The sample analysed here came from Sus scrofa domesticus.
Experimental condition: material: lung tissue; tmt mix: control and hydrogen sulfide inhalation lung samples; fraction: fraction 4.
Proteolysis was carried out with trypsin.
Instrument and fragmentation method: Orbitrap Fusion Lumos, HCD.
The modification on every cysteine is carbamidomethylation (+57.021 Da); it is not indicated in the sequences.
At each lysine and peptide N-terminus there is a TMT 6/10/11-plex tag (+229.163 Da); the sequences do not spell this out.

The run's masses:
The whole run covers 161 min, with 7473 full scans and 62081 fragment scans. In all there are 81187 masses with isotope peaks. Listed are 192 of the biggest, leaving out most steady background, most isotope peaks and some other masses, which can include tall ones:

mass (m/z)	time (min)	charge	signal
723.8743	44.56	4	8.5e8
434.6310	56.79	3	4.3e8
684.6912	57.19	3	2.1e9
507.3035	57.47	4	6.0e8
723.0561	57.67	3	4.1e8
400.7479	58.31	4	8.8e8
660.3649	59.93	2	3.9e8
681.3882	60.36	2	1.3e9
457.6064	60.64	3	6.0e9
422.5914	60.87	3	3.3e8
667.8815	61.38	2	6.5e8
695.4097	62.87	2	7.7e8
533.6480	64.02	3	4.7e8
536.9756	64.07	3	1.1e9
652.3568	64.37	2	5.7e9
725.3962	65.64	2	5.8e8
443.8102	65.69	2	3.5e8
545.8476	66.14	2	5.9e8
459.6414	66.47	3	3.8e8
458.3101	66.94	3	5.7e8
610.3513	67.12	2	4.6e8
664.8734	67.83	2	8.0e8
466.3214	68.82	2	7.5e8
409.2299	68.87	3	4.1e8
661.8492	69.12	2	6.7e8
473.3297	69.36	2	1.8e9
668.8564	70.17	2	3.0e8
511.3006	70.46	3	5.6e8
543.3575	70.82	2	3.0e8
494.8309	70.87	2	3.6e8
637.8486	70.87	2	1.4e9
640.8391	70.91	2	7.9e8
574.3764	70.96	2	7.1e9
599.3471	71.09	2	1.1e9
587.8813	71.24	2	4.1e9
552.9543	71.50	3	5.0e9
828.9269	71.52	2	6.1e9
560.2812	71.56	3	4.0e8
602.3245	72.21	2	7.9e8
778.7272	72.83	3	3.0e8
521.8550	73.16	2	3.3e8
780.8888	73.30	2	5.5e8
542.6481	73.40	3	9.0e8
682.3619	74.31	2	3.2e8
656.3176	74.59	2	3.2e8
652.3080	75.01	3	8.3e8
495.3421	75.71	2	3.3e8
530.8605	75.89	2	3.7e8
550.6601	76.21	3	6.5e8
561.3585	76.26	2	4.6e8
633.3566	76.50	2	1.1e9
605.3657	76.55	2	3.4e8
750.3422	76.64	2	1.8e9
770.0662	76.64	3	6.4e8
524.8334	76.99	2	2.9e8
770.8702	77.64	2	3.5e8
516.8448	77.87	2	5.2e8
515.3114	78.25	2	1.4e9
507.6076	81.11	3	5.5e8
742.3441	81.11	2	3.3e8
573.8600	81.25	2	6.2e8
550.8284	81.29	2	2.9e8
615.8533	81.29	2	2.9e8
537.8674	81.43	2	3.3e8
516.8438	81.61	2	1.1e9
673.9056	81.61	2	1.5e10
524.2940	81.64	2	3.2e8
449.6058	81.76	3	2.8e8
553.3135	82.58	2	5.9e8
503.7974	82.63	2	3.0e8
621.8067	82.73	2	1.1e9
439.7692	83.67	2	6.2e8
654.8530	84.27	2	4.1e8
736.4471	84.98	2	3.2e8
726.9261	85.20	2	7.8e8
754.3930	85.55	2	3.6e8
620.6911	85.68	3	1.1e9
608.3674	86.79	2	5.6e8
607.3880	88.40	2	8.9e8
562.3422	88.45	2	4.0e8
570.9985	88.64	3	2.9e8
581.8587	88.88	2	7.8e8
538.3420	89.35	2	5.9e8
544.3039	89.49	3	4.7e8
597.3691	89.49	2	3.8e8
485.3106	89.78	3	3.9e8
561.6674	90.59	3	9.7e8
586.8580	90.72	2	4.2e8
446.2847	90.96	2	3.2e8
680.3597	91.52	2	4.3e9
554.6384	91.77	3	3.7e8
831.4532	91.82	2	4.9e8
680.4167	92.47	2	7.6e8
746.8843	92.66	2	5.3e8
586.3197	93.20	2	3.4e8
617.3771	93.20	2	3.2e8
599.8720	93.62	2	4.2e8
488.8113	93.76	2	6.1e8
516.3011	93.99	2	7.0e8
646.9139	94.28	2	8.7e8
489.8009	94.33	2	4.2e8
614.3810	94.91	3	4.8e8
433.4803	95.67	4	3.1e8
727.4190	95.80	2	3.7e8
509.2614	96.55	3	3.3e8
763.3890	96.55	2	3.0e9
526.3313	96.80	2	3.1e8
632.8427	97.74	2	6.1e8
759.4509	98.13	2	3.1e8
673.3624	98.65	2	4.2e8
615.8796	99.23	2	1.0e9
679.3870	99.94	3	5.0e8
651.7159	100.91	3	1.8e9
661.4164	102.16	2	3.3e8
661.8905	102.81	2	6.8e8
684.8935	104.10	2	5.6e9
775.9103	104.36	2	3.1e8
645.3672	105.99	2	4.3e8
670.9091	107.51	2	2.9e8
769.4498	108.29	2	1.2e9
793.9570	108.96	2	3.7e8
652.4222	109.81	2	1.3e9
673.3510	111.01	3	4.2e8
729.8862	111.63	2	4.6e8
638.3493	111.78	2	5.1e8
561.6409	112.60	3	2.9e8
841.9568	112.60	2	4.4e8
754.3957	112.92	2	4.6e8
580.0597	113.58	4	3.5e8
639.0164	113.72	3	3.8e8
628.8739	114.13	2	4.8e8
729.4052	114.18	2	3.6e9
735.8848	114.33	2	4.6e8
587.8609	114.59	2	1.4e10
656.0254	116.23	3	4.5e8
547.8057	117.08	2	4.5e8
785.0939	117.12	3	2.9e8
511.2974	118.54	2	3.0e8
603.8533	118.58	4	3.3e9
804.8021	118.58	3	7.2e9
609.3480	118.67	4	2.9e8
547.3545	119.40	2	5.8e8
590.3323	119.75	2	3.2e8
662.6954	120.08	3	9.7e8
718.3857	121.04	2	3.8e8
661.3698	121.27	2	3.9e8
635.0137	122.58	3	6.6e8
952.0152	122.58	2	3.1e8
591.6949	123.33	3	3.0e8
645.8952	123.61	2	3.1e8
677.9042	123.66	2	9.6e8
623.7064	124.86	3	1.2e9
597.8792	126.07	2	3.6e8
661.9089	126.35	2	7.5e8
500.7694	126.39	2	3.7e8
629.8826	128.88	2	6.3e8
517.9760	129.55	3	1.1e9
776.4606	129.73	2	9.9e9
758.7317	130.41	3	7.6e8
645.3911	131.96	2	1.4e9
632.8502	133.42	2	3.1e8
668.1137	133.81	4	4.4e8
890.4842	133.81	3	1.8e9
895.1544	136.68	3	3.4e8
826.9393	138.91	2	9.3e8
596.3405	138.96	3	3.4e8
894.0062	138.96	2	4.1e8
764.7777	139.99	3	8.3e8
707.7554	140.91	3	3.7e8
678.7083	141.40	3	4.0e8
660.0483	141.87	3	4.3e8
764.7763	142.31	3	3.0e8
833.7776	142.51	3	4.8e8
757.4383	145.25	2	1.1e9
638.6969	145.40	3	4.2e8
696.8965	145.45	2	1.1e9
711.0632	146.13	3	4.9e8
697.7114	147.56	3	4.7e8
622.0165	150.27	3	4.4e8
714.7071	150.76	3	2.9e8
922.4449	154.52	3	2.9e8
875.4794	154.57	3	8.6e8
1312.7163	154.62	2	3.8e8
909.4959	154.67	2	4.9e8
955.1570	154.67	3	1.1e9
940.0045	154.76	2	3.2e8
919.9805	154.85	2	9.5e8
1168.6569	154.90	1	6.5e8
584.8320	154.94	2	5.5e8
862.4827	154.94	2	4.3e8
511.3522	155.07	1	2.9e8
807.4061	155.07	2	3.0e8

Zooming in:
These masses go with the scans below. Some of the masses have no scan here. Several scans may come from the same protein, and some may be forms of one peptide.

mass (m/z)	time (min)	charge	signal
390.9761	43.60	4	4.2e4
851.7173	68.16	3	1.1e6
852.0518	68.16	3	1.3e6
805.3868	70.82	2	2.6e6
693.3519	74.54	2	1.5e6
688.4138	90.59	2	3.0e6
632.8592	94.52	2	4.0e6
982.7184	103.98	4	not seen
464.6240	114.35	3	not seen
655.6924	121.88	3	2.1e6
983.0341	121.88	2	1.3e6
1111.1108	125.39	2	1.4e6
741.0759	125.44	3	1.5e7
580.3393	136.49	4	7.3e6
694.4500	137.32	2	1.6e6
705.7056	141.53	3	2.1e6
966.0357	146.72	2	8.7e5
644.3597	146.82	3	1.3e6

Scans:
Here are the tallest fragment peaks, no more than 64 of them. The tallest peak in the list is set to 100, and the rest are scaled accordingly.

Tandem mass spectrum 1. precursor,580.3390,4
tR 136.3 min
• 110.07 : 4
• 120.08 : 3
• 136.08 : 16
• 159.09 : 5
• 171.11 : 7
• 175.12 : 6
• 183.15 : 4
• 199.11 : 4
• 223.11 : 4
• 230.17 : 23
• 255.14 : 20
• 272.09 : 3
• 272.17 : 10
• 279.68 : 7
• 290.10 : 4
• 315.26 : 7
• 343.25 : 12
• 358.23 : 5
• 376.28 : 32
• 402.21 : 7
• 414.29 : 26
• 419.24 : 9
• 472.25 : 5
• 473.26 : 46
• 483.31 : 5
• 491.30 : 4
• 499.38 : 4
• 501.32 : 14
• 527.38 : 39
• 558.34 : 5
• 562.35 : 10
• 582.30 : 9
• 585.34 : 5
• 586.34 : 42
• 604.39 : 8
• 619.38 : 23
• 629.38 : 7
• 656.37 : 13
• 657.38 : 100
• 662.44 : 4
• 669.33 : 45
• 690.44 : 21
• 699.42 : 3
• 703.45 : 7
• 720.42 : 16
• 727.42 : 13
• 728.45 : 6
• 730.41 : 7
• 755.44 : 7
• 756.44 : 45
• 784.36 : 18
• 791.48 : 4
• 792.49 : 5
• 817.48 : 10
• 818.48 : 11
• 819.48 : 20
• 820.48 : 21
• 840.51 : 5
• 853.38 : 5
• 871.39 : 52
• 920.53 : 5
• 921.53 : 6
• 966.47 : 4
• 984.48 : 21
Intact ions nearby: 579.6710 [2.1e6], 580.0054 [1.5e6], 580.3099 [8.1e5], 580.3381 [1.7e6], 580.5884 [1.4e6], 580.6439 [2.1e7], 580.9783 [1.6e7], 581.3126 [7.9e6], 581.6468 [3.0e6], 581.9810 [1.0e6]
Peptide call: LASPEPLVAFSHHVLDK
How sure: 99%
Lower-ranked matches: none close
Protein: Dedicator of cytokinesis 6 (DOCK6, A0A8D1BRF7)
Assignments:
| m/z | ion |
|---|---|
| 110.07 | immonium H |
| 120.08 | immonium F |
| 230.17 | cleaved tag |
| 315.26 | a1 |
| 343.25 | b1 |
| 376.28 | y1 |
| 414.29 | b2 |
| 483.31 | b3-H2O |
| 491.30 | y2 |
| 501.32 | b3 |
| 604.39 | y3 |
| 699.42 | a5 |
| 703.45 | y4 |
| 727.42 | b5 |
| 840.51 | y5 |
Probable co-eluting peptide: QDIAVISDSYFPR (3+), giving y1 175.12, y2 272.17, y3 419.24, b2 473.26, y4 582.30, b3 586.34, b4 657.38, y5 669.33, b5 756.44, y6 784.36, y7 871.39, y8 984.48

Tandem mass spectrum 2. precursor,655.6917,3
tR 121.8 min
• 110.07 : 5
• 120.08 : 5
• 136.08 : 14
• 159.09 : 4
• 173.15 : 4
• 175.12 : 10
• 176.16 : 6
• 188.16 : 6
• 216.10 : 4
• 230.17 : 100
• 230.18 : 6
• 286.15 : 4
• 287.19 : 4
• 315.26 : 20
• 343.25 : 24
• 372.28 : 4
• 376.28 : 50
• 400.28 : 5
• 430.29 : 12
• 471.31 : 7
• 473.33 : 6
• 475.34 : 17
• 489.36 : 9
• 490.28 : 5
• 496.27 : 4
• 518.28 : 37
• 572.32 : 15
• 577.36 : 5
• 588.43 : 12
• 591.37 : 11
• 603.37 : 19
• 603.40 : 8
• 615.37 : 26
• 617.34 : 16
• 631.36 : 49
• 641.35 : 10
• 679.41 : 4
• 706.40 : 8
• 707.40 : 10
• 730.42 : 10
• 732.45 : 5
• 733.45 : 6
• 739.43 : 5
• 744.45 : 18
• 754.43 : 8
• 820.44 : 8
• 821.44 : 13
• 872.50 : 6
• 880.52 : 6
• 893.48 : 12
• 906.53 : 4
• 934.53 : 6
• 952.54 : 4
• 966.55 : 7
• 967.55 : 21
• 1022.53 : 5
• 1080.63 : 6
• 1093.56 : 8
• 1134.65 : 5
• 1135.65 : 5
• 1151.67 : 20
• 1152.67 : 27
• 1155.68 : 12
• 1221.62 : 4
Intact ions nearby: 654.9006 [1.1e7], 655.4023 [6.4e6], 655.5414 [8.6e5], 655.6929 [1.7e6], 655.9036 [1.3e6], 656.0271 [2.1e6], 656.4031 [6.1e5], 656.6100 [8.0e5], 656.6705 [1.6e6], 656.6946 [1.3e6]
Peptide call: SSNLIQAEYLSQVQR
How sure: 99%
Lower-ranked matches: none close
Protein: Origin recognition complex subunit 4 (ORC4, A0A8D1WJX0)
Assignments:
| m/z | ion |
|---|---|
| 136.08 | immonium Y |
| 175.12 | y1 |
| 230.17 | cleaved tag |
| 286.15 | y2-NH3 |
| 490.28 | a3 |
| 518.28 | b3 |
| 603.37 | a4 |
| 617.34 | y5 |
| 631.36 | b4 |
| 730.42 | y6 |
| 744.45 | b5 |
| 872.50 | b6 |
| 893.48 | y7 |
| 1022.53 | y8 |
| 1093.56 | y9 |
| 1221.62 | y10 |
Probable co-eluting peptide: ISFENLK (2+), giving y1 376.28, b2 430.29, y2 489.36, b3 577.36, y3 603.40, b4 706.40, y4 732.45, b5 820.44, y6 966.55

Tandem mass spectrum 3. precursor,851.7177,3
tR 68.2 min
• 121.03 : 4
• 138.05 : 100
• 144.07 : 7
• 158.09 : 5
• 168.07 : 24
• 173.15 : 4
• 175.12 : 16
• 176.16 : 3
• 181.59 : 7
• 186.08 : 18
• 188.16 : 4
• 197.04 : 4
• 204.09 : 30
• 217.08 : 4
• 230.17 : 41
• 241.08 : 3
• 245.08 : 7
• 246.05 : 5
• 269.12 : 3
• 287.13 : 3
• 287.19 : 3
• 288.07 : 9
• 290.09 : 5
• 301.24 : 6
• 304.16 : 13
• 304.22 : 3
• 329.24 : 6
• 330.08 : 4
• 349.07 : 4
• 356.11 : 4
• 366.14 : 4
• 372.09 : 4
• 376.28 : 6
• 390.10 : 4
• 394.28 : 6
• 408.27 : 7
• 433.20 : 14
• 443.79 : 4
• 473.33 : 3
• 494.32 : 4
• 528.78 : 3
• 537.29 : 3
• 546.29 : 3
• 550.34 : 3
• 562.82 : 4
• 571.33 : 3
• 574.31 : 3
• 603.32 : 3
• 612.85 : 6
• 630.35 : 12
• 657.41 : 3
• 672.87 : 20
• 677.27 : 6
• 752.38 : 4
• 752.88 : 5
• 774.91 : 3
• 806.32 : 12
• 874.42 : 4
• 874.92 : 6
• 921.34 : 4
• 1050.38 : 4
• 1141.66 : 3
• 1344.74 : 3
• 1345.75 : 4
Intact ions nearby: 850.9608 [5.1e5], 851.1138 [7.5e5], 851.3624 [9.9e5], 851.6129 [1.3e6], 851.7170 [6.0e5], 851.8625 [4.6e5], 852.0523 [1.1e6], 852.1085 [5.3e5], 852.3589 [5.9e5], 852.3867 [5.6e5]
Peptide call: VKEAEEDEDEDEEDEER
How sure: 99%
Lower-ranked matches: none close
Protein: Podocan (PODN, A0A8D1Y9A2)
Assignments:
| m/z | ion |
|---|---|
| 158.09 | y1-NH3 |
| 175.12 | y1 |
| 230.17 | cleaved tag |
| 287.13 | y2-NH3 |
| 301.24 | a1 |
| 304.16 | y2 |
| 329.24 | b1 |
| 408.27 | b3^2+ |
| 433.20 | y3 |
| 443.79 | b4^2+ |
| 630.35 | b7^2+ |
| 677.27 | y5 |
| 752.38 | b9^2+ |
| 752.88 | b9^2+ 13C |
| 806.32 | y6 |
| 874.42 | b11^2+ |
| 874.92 | b11^2+ 13C |
| 921.34 | y7 |
| 1050.38 | y8 |

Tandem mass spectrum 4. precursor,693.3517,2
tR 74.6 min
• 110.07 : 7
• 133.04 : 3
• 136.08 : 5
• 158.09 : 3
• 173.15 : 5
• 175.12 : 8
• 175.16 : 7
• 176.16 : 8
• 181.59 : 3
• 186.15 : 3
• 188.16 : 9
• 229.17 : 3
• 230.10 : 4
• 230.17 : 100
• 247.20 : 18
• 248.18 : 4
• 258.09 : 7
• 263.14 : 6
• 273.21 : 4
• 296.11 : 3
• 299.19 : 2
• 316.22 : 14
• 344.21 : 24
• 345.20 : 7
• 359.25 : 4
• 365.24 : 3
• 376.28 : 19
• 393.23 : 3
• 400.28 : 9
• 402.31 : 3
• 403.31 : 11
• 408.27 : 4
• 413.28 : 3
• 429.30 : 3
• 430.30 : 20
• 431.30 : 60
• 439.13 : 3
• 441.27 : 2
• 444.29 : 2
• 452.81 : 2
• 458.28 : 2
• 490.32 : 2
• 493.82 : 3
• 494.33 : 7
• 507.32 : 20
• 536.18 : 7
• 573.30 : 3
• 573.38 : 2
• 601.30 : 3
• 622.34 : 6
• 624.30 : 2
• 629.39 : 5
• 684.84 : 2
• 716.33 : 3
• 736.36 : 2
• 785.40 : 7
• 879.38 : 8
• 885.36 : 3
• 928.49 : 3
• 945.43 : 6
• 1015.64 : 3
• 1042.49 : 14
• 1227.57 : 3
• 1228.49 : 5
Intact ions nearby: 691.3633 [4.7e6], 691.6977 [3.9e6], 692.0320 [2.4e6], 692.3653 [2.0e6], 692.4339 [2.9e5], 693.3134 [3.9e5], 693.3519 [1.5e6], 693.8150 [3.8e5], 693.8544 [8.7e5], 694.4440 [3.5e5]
Peptide call: NPCYDMK
How sure: 99%
Lower-ranked matches: none close
Protein: Integrin beta (ITGB3, A0A8D1X0A2)
Assignments:
| m/z | ion |
|---|---|
| 133.04 | immonium C(cam) |
| 136.08 | immonium Y |
| 230.17 | cleaved tag |
| 316.22 | a1 |
| 344.21 | b1 |
| 359.25 | y1-NH3 |
| 376.28 | y1 |
| 439.13 | internal CYD |
| 441.27 | b2 |
| 507.32 | y2 |
| 536.18 | internal PCYD |
| 573.30 | a3 |
| 601.30 | b3 |
| 622.34 | y3 |
| 684.84 | parent-NH3^2+ |
| 785.40 | y4 |
| 879.38 | b5 |
| 945.43 | y5 |
| 1042.49 | y6 |

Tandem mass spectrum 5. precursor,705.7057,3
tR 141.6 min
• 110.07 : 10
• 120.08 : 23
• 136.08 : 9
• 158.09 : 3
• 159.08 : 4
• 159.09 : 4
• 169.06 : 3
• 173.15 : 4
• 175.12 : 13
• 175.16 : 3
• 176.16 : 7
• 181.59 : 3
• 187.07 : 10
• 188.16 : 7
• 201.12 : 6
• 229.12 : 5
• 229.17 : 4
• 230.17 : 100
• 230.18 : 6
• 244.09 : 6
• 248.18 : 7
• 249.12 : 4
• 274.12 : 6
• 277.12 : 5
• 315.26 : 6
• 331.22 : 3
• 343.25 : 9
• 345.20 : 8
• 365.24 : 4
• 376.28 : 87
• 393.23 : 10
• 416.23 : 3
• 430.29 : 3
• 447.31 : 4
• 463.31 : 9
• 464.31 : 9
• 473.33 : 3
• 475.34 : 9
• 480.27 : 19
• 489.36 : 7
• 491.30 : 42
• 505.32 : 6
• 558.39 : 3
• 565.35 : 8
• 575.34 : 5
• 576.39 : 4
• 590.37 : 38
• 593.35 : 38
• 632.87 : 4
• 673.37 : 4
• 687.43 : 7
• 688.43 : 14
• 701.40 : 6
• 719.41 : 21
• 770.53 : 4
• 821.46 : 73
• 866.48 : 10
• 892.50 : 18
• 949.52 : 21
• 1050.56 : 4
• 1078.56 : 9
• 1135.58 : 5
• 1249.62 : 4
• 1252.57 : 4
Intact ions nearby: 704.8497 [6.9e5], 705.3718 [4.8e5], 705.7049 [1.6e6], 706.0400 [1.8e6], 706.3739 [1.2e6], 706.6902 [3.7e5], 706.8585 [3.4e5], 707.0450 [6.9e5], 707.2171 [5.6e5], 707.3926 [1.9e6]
Peptide call: YSLLDAGEGNFEVDK
How sure: 99%
Lower-ranked matches: none close
Protein: Protocadherin Fat 1 (A0A8D0WM04)
Assignments:
| m/z | ion |
|---|---|
| 120.08 | immonium F |
| 136.08 | immonium Y |
| 159.08 | internal DA-CO |
| 187.07 | internal DA |
| 201.12 | internal SL |
| 229.12 | internal LD |
| 230.17 | cleaved tag |
| 244.09 | internal DAG |
| 249.12 | internal FE-CO |
| 277.12 | internal FE |
| 365.24 | a1 |
| 376.28 | y1 |
| 393.23 | b1 |
| 480.27 | b2 |
| 491.30 | y2 |
| 565.35 | a3 |
| 575.34 | b3-H2O |
| 590.37 | y3 |
| 593.35 | b3 |
| 688.43 | b4-H2O |
| 701.40 | y4-H2O |
| 719.41 | y4 |
| 821.46 | b5 |
| 866.48 | y5 |
| 892.50 | b6 |
| 949.52 | b7 |
| 1050.56 | a8 |
| 1078.56 | b8 |
| 1135.58 | b9 |
| 1249.62 | b10 |

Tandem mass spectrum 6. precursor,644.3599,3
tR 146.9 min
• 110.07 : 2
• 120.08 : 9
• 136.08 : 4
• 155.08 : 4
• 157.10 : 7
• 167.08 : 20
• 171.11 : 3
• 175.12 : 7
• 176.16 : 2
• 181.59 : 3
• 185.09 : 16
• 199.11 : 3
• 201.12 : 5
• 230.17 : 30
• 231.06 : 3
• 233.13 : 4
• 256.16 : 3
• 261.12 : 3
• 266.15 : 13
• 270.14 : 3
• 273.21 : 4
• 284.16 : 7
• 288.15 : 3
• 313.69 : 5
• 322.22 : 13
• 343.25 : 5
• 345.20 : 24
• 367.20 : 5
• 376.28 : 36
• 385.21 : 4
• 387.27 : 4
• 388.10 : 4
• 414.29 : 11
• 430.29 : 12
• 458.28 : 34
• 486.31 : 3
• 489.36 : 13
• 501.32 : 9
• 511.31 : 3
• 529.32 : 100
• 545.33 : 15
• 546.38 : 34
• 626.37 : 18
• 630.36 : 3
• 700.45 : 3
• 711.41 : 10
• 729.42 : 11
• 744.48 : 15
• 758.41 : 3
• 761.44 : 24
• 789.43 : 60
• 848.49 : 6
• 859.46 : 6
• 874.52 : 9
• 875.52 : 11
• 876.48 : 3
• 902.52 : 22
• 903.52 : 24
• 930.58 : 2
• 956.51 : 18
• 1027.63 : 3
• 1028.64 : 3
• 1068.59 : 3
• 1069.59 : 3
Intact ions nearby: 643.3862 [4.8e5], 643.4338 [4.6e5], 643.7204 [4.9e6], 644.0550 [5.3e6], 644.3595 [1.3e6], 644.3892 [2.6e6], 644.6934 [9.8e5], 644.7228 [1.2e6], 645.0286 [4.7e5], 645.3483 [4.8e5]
Peptide call: IAMPSFVPTQQDVLR
How sure: 90%
Lower-ranked matches: none close
Protein: Guanine nucleotide-binding protein subunit alpha (GNA14, A4L2Z4)
Assignments:
| m/z | ion |
|---|---|
| 120.08 | immonium F |
| 175.12 | y1 |
| 230.17 | cleaved tag |
| 343.25 | b1 |
| 387.27 | y3 |
| 414.29 | b2 |
| 545.33 | b3 |
| 630.36 | y5 |
| 711.41 | b5-H2O |
| 729.42 | b5 |
| 758.41 | y6 |
| 848.49 | a6 |
| 859.46 | y7 |
| 876.48 | b6 |
| 956.51 | y8 |
Probable co-eluting peptide: DLAPYLPSVTPGLK (3+), giving y1 376.28, b2 458.28, y2 489.36, b3 529.32, y3 546.38, b4 626.37, y5 744.48, b5 789.43, b6 902.52, y7 930.58, y8 1027.63

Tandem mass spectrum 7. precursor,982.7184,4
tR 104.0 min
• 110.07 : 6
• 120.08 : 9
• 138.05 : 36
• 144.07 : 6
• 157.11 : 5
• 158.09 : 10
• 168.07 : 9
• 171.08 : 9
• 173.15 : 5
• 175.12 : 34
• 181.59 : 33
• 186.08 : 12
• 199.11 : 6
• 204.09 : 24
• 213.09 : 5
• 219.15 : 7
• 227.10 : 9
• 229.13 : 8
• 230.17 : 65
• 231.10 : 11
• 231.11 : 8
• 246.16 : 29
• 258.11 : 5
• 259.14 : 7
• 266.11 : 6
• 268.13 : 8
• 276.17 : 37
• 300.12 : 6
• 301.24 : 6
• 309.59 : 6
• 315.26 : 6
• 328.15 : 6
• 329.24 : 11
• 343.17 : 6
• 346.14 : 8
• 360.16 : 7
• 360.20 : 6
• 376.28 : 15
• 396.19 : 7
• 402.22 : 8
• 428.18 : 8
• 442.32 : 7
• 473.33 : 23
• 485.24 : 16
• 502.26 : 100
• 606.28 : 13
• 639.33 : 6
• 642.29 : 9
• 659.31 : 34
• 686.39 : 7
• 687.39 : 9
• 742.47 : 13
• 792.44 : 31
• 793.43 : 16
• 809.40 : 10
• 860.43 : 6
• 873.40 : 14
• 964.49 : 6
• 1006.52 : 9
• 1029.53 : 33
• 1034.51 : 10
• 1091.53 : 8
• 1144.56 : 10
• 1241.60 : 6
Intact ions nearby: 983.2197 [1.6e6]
Peptide call: no reliable match

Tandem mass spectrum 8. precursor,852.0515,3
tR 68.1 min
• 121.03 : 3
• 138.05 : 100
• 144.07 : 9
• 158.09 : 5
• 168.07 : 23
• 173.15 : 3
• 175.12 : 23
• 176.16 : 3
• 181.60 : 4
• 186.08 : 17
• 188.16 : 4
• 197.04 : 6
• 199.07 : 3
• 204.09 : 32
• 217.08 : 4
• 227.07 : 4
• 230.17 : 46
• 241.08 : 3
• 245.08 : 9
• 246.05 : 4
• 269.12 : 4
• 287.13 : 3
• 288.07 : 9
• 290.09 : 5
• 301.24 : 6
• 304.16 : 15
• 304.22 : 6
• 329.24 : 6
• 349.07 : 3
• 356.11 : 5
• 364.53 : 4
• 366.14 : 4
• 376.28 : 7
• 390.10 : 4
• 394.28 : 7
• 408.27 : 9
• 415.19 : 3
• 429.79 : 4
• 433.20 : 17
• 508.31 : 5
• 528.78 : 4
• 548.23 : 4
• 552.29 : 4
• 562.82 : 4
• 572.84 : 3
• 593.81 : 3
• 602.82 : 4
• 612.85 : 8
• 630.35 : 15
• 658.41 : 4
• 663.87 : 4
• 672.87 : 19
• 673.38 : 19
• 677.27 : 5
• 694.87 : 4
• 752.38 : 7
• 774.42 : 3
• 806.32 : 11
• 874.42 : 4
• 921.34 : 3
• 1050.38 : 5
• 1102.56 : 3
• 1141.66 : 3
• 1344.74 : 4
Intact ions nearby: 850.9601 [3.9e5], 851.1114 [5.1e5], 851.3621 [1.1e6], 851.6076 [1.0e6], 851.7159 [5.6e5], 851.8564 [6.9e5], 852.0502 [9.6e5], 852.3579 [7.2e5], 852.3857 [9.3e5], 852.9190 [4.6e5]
Peptide call: VKEAEEDEDEDEEDEER with an M+1 precursor
How sure: 99%
Lower-ranked matches: none close
Protein: Podocan (PODN, A0A8D1Y9A2)
Assignments:
| m/z | ion |
|---|---|
| 158.09 | y1-NH3 |
| 175.12 | y1 |
| 230.17 | cleaved tag |
| 287.13 | y2-NH3 |
| 301.24 | a1 |
| 304.16 | y2 |
| 329.24 | b1 |
| 408.27 | b3^2+ |
| 415.19 | y3-H2O |
| 433.20 | y3 |
| 508.31 | b5^2+ |
| 548.23 | y4 |
| 572.84 | b6^2+ |
| 630.35 | b7^2+ |
| 677.27 | y5 |
| 694.87 | b8^2+ |
| 752.38 | b9^2+ |
| 806.32 | y6 |
| 874.42 | b11^2+ |
| 921.34 | y7 |
| 1050.38 | y8 |

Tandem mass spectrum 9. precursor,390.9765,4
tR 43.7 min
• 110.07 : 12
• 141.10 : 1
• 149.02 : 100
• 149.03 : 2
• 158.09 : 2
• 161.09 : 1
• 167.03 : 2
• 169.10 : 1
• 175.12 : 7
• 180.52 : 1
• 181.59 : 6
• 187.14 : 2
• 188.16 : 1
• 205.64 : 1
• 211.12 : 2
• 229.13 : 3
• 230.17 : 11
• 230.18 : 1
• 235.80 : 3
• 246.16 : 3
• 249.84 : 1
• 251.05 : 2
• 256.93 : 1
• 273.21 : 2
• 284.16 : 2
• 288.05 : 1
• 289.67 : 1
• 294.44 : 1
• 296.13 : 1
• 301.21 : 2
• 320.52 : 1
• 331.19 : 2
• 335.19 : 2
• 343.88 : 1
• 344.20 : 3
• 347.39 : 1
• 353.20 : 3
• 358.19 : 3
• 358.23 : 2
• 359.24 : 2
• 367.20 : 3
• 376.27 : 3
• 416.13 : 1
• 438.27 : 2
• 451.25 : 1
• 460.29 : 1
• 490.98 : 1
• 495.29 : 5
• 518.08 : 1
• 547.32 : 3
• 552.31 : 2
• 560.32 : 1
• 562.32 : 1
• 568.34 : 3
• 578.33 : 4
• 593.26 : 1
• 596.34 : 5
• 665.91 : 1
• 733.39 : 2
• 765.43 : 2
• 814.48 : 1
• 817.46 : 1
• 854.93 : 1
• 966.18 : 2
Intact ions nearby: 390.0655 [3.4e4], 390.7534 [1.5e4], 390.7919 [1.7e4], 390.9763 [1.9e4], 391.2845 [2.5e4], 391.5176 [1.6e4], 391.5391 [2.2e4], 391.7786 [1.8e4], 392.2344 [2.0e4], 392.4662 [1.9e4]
Peptide call: AHGTHPAISTLAR
How sure: 99%
Lower-ranked matches: none close
Protein: Dedicator of cytokinesis 6 (DOCK6, A0A8D1BRF7)
Assignments:
| m/z | ion |
|---|---|
| 110.07 | immonium H |
| 158.09 | y1-NH3 |
| 175.12 | y1 |
| 229.13 | y2-NH3 |
| 230.17 | cleaved tag |
| 246.16 | y2 |
| 273.21 | a1 |
| 289.67 | b4-H2O^2+ |
| 296.13 | internal HGT |
| 301.21 | b1 |
| 358.19 | b5-H2O^2+ |
| 359.24 | y3 |
| 367.20 | b5^2+ |
| 438.27 | b2 |
| 451.25 | b7^2+ |
| 460.29 | y4 |
| 495.29 | b3 |
| 547.32 | y5 |
| 568.34 | a4 |
| 578.33 | b4-H2O |
| 596.34 | b4 |
| 733.39 | b5 |

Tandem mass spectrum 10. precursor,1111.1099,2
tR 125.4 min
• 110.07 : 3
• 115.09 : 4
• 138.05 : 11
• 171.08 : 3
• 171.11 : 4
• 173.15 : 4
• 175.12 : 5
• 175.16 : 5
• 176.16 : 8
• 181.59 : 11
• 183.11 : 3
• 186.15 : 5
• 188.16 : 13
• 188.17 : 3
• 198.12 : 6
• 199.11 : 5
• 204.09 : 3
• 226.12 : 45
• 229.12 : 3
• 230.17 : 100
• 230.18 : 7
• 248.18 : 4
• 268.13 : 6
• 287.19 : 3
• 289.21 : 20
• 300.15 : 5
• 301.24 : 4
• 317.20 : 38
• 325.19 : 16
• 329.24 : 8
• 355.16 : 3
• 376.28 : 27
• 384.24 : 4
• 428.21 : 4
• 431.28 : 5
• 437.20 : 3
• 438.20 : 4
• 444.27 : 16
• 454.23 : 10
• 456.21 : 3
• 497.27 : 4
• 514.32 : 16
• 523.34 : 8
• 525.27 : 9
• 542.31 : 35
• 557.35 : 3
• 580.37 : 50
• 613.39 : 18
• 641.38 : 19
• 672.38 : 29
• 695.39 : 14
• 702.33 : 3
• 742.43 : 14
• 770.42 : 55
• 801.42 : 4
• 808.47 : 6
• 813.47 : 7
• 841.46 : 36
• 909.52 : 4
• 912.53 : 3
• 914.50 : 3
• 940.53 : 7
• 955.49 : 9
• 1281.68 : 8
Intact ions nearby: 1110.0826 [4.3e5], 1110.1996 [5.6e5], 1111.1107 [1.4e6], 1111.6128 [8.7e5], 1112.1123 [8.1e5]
Peptide call: SPQVEAVPTSSTLDGFK
How sure: 99%
Lower-ranked matches: none close
Protein: Podocan (PODN, A0A8D1Y9A2)
Assignments:
| m/z | ion |
|---|---|
| 171.11 | internal AV |
| 198.12 | internal PQ-CO |
| 199.11 | internal PT |
| 226.12 | internal PQ |
| 229.12 | internal VE |
| 230.17 | cleaved tag |
| 289.21 | a1 |
| 300.15 | internal VEA |
| 317.20 | b1 |
| 325.19 | internal PQV |
| 376.28 | y1 |
| 428.21 | internal QVEA |
| 454.23 | internal PQVE |
| 514.32 | a3 |
| 523.34 | y2 |
| 525.27 | internal PQVEA |
| 542.31 | b3 |
| 580.37 | y3 |
| 613.39 | a4 |
| 641.38 | b4 |
| 695.39 | y4 |
| 742.43 | a5 |
| 770.42 | b5 |
| 808.47 | y5 |
| 813.47 | a6 |
| 841.46 | b6 |
| 909.52 | y6 |
| 940.53 | b7 |
| 1281.68 | y10 |

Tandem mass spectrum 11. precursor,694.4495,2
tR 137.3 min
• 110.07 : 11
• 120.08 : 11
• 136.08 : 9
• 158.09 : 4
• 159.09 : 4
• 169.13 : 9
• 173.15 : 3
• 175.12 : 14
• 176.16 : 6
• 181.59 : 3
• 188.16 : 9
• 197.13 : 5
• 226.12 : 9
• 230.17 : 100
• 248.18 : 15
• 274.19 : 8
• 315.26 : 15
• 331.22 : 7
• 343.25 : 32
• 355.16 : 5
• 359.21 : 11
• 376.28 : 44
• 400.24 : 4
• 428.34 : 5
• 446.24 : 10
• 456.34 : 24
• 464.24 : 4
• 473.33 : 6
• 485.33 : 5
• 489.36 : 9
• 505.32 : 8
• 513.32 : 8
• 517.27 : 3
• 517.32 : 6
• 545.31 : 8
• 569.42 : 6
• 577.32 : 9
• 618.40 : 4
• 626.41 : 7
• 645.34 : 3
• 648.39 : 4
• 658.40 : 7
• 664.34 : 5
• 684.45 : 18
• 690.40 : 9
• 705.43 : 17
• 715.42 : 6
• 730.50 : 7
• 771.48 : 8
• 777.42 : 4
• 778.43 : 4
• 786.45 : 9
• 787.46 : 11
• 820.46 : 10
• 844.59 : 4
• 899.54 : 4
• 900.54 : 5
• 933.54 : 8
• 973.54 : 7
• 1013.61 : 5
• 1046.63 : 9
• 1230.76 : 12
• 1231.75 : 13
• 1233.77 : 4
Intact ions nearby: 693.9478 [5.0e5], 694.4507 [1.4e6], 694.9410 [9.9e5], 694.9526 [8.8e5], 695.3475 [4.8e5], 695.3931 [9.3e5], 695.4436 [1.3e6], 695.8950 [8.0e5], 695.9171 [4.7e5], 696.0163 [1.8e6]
Peptide call: ESVLGAILK
How sure: 99%
Lower-ranked matches: none close
Protein: Dedicator of cytokinesis 6 (DOCK6, A0A8D1BRF7)
Assignments:
| m/z | ion |
|---|---|
| 230.17 | cleaved tag |
| 331.22 | a1 |
| 359.21 | b1 |
| 376.28 | y1 |
| 446.24 | b2 |
| 489.36 | y2 |
| 517.32 | a3 |
| 545.31 | b3 |
| 658.40 | b4 |
| 715.42 | b5 |
| 730.50 | y5 |
| 786.45 | b6 |
| 899.54 | b7 |
Probable co-eluting peptide: LLIDSLEK (2+), giving b2 456.34, y2 505.32, b3 569.42, y3 618.40, b4 684.45, y4 705.43, b5 771.48, y5 820.46, y6 933.54, b7 1013.61, y7 1046.63

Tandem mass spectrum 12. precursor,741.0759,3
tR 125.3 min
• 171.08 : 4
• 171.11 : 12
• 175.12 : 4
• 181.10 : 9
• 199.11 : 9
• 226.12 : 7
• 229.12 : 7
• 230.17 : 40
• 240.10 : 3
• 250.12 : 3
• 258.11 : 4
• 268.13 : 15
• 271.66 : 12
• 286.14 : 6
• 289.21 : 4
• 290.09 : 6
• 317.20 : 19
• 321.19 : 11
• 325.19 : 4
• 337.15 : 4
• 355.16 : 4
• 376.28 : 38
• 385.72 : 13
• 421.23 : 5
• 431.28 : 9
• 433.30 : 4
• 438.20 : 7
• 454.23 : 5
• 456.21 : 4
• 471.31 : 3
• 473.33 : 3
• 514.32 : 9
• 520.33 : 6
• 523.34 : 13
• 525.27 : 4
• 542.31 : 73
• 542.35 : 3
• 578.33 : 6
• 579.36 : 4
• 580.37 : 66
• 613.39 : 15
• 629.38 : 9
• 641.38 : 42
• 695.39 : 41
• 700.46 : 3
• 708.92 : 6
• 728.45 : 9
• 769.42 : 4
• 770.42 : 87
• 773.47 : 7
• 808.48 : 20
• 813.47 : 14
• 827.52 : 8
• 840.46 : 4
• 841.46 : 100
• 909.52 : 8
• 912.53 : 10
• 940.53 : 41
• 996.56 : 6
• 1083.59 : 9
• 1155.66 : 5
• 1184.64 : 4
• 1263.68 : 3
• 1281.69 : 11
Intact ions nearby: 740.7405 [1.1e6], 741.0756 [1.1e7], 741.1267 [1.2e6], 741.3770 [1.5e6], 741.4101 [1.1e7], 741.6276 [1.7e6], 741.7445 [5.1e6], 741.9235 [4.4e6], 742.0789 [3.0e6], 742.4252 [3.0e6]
The same neutral mass as scan 10, at another charge and at about the same time. The peaks in common include that scan's b7, y1, y2, y3, y4, y5, y6 and y10.
Peptide call: SPQVEAVPTSSTLDGFK
How sure: 99%
Lower-ranked matches: none close
Protein: Podocan (PODN, A0A8D1Y9A2)
Assignments:
| m/z | ion |
|---|---|
| 171.11 | internal AV |
| 181.10 | internal PT-H2O |
| 199.11 | internal PT |
| 226.12 | internal PQ |
| 229.12 | internal VE |
| 230.17 | cleaved tag |
| 268.13 | internal PTS-H2O |
| 286.14 | internal PTS |
| 289.21 | a1 |
| 317.20 | b1 |
| 325.19 | internal PQV |
| 376.28 | y1 |
| 454.23 | internal PQVE |
| 514.32 | a3 |
| 523.34 | y2 |
| 525.27 | internal PQVEA |
| 542.31 | b3 |
| 580.37 | y3 |
| 613.39 | a4 |
| 641.38 | b4 |
| 695.39 | y4 |
| 770.42 | b5 |
| 808.48 | y5 |
| 813.47 | a6 |
| 840.46 | y14^2+ |
| 841.46 | b6 |
| 909.52 | y6 |
| 912.53 | a7 |
| 940.53 | b7 |
| 996.56 | y7 |
| 1083.59 | y8 |
| 1184.64 | y9 |
| 1263.68 | y10-H2O |
| 1281.69 | y10 |

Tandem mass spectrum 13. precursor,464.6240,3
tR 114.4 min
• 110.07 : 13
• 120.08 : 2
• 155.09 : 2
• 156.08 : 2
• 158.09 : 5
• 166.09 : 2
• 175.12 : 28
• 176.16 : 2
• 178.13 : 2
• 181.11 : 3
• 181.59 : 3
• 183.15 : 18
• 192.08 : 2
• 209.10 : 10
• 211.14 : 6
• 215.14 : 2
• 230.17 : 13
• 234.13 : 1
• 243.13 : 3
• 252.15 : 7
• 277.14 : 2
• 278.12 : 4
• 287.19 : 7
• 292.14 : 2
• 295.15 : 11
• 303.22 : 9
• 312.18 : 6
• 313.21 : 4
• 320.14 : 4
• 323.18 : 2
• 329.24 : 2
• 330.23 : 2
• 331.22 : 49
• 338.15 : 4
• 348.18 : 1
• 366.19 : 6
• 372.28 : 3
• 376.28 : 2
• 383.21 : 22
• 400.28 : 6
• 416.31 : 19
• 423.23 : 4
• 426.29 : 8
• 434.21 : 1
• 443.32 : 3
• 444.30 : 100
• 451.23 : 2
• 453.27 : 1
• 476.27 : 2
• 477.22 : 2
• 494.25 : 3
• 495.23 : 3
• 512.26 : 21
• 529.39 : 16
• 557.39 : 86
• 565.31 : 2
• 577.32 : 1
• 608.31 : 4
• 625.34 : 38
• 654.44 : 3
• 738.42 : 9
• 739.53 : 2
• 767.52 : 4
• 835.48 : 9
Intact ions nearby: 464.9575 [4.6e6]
Peptide call: TLIPILEAHR
How sure: 99%
Lower-ranked matches: none close
Protein: Dedicator of cytokinesis 6 (DOCK6, A0A8D1BRF7)
Assignments:
| m/z | ion |
|---|---|
| 110.07 | immonium H |
| 158.09 | y1-NH3 |
| 175.12 | y1 |
| 181.11 | internal AH-CO |
| 183.15 | internal IP-CO |
| 209.10 | internal AH |
| 211.14 | internal IP |
| 215.14 | internal LE-CO |
| 230.17 | cleaved tag |
| 243.13 | internal LE |
| 295.15 | y2-NH3 |
| 303.22 | a1 |
| 312.18 | y2 |
| 320.14 | internal EAH-H2O |
| 331.22 | b1 |
| 338.15 | internal EAH |
| 366.19 | y3-NH3 |
| 383.21 | y3 |
| 416.31 | a2 |
| 426.29 | b2-H2O |
| 444.30 | b2 |
| 451.23 | internal LEAH |
| 453.27 | internal PILE |
| 494.25 | y4-H2O |
| 495.23 | y4-NH3 |
| 512.26 | y4 |
| 529.39 | a3 |
| 557.39 | b3 |
| 608.31 | y5-NH3 |
| 625.34 | y5 |
| 654.44 | b4 |
| 738.42 | y6 |
| 739.53 | a5 |
| 767.52 | b5 |
| 835.48 | y7 |

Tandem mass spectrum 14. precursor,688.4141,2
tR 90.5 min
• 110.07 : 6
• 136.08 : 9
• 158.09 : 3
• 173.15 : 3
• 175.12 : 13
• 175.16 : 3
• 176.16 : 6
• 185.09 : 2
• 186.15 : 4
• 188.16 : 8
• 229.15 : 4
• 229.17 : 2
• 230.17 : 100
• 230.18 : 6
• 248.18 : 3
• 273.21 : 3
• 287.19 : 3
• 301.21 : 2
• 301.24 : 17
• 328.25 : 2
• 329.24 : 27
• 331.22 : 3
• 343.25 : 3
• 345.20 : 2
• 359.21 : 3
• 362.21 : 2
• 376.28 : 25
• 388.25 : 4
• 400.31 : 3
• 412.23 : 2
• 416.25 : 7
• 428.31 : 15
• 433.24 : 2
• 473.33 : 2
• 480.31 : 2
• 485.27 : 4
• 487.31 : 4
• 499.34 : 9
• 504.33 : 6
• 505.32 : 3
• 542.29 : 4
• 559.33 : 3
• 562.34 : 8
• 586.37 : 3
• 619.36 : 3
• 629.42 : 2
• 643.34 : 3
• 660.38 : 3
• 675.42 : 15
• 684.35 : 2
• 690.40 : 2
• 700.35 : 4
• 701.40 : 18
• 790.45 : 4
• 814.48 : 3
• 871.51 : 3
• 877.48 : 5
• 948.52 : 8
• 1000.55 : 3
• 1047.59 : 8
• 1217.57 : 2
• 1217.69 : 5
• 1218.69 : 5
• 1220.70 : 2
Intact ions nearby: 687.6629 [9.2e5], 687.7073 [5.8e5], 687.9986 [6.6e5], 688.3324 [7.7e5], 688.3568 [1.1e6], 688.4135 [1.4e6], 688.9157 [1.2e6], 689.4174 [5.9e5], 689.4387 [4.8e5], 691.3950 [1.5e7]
Peptide call: VVASDLGEK
How sure: 99%
Lower-ranked matches: none close
Protein: Protocadherin Fat 1 (A0A8D0WM04)
Assignments:
| m/z | ion |
|---|---|
| 230.17 | cleaved tag |
| 301.24 | a1 |
| 329.24 | b1 |
| 376.28 | y1 |
| 400.31 | a2 |
| 428.31 | b2 |
| 487.31 | y2-H2O |
| 499.34 | b3 |
| 505.32 | y2 |
| 562.34 | y3 |
| 586.37 | b4 |
| 675.42 | y4 |
| 701.40 | b5 |
| 790.45 | y5 |
| 814.48 | b6 |
| 871.51 | b7 |
| 877.48 | y6 |
| 948.52 | y7 |
| 1000.55 | b8 |
| 1047.59 | y8 |

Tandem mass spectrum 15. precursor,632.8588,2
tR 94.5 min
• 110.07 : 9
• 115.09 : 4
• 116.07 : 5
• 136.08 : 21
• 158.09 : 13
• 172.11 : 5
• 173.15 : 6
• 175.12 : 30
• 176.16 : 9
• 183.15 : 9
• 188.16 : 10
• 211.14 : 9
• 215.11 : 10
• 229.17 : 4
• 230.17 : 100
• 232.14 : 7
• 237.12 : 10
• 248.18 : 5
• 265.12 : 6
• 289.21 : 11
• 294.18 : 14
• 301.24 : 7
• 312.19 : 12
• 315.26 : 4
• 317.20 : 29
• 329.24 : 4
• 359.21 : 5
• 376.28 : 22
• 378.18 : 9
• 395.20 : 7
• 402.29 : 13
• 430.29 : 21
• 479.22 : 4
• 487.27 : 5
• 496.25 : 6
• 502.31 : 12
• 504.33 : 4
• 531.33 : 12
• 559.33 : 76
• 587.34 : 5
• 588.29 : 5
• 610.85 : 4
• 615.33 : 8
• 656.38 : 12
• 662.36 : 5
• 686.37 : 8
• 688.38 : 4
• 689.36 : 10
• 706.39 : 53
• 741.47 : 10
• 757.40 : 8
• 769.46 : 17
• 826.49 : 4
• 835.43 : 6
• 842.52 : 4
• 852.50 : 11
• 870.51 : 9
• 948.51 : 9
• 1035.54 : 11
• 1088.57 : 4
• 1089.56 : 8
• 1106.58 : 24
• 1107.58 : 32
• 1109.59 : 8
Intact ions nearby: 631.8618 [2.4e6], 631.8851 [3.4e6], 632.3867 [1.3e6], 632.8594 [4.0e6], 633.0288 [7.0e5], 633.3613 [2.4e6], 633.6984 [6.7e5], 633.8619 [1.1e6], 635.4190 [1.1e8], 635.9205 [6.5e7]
Peptide call: SIEPLTYGR
How sure: 99%
Lower-ranked matches: none close
Protein: Activating signal cointegrator 1 complex subunit 3 (ASCC3, A0A0B8RW28)
Assignments:
| m/z | ion |
|---|---|
| 136.08 | immonium Y |
| 158.09 | y1-NH3 |
| 175.12 | y1 |
| 183.15 | internal PL-CO |
| 211.14 | internal PL |
| 215.11 | y2-NH3 |
| 230.17 | cleaved tag |
| 232.14 | y2 |
| 237.12 | internal TY-CO |
| 265.12 | internal TY |
| 289.21 | a1 |
| 294.18 | internal PLT-H2O |
| 312.19 | internal PLT |
| 317.20 | b1 |
| 378.18 | y3-NH3 |
| 395.20 | y3 |
| 402.29 | a2 |
| 430.29 | b2 |
| 479.22 | y4-NH3 |
| 496.25 | y4 |
| 531.33 | a3 |
| 559.33 | b3 |
| 656.38 | b4 |
| 688.38 | y6-H2O |
| 689.36 | y6-NH3 |
| 706.39 | y6 |
| 741.47 | a5 |
| 769.46 | b5 |
| 835.43 | y7 |
| 842.52 | a6 |
| 852.50 | b6-H2O |
| 870.51 | b6 |
| 948.51 | y8 |

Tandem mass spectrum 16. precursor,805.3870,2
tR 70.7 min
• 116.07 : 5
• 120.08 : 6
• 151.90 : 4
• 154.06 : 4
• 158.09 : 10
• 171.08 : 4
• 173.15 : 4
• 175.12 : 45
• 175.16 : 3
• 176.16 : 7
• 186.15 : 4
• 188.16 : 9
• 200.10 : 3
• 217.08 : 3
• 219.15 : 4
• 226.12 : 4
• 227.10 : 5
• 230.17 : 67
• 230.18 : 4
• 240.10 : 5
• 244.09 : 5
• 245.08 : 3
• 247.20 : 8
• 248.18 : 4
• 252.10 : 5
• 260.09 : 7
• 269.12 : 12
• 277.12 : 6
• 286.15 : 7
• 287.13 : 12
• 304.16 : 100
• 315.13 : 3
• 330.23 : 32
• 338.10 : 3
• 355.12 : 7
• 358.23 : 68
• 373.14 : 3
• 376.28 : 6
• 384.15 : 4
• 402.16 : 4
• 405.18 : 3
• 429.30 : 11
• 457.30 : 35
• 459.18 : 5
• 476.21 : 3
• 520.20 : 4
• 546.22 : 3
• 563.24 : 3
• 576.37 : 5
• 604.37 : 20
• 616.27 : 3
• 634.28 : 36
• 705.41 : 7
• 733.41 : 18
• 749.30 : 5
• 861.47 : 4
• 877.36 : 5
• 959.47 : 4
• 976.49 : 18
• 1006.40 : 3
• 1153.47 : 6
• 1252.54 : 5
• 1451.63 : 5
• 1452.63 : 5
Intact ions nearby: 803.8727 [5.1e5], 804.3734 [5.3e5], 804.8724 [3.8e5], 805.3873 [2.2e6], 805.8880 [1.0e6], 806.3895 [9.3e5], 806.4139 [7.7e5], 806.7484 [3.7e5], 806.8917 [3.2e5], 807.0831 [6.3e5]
Peptide call: QVFEQDASGDER
How sure: 99%
Lower-ranked matches: none close
Protein: Dedicator of cytokinesis 6 (DOCK6, A0A8D1BRF7)
Assignments:
| m/z | ion |
|---|---|
| 120.08 | immonium F |
| 158.09 | y1-NH3 |
| 175.12 | y1 |
| 217.08 | internal DE-CO |
| 230.17 | cleaved tag |
| 244.09 | internal QD |
| 245.08 | internal DE |
| 260.09 | internal SGD |
| 277.12 | internal FE |
| 286.15 | y2-H2O |
| 287.13 | y2-NH3 |
| 304.16 | y2 |
| 315.13 | internal QDA |
| 330.23 | a1 |
| 355.12 | internal EQD-H2O |
| 358.23 | b1 |
| 373.14 | internal EQD |
| 402.16 | y3-NH3 |
| 405.18 | internal FEQ |
| 429.30 | a2 |
| 457.30 | b2 |
| 459.18 | y4-NH3 |
| 476.21 | y4 |
| 520.20 | internal FEQD |
| 546.22 | y5-NH3 |
| 563.24 | y5 |
| 576.37 | a3 |
| 604.37 | b3 |
| 616.27 | y6-H2O |
| 634.28 | y6 |
| 705.41 | a4 |
| 733.41 | b4 |
| 749.30 | y7 |
| 861.47 | b5 |
| 877.36 | y8 |
| 959.47 | b6-NH3 |
| 976.49 | b6 |
| 1006.40 | y9 |
| 1153.47 | y10 |
| 1252.54 | y11 |

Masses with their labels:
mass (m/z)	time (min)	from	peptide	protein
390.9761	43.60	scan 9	AHGTHPAISTLAR	DOCK6
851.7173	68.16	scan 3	VKEAEEDEDEDEEDEER	PODN
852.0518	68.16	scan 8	VKEAEEDEDEDEEDEER with an M+1 precursor	PODN
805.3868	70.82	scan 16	QVFEQDASGDER	DOCK6
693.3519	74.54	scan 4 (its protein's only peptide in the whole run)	NPCYDMK	ITGB3 (rests on one peptide)
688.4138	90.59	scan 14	VVASDLGEK	Protocadherin Fat 1 (A0A8D0WM04)
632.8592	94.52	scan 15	SIEPLTYGR	ASCC3
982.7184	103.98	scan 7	unassigned	-
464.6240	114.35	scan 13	TLIPILEAHR	DOCK6
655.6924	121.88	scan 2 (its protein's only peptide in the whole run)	SSNLIQAEYLSQVQR	ORC4 (rests on one peptide)
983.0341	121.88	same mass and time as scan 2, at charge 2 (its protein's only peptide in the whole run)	SSNLIQAEYLSQVQR	ORC4 (rests on one peptide)
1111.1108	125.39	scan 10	SPQVEAVPTSSTLDGFK	PODN
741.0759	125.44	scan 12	SPQVEAVPTSSTLDGFK	PODN
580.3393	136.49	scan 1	LASPEPLVAFSHHVLDK	DOCK6
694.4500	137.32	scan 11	ESVLGAILK	DOCK6
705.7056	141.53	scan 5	YSLLDAGEGNFEVDK	Protocadherin Fat 1 (A0A8D0WM04)
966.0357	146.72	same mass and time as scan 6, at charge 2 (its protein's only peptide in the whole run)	IAMPSFVPTQQDVLR	GNA14 (rests on one peptide)
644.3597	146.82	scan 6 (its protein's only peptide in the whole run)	IAMPSFVPTQQDVLR	GNA14 (rests on one peptide)

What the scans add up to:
- Scans 1, 9, 11, 13 and 16: 5 peptides of Dedicator of cytokinesis 6 (DOCK6, A0A8D1BRF7). These scans cover residues 152-163, 311-323, 766-782, 1476-1484 and 1775-1784 of its 2123 residues.
- Scans 3, 8, 10 and 12: 2 peptides of Podocan (PODN, A0A8D1Y9A2). These scans cover residues 410-426 and 1080-1096 of its 1097 residues.
- Scans 5 and 14: 2 peptides of Protocadherin Fat 1 (A0A8D0WM04). These scans cover residues 964-978 and 2910-2918 of its 4643 residues.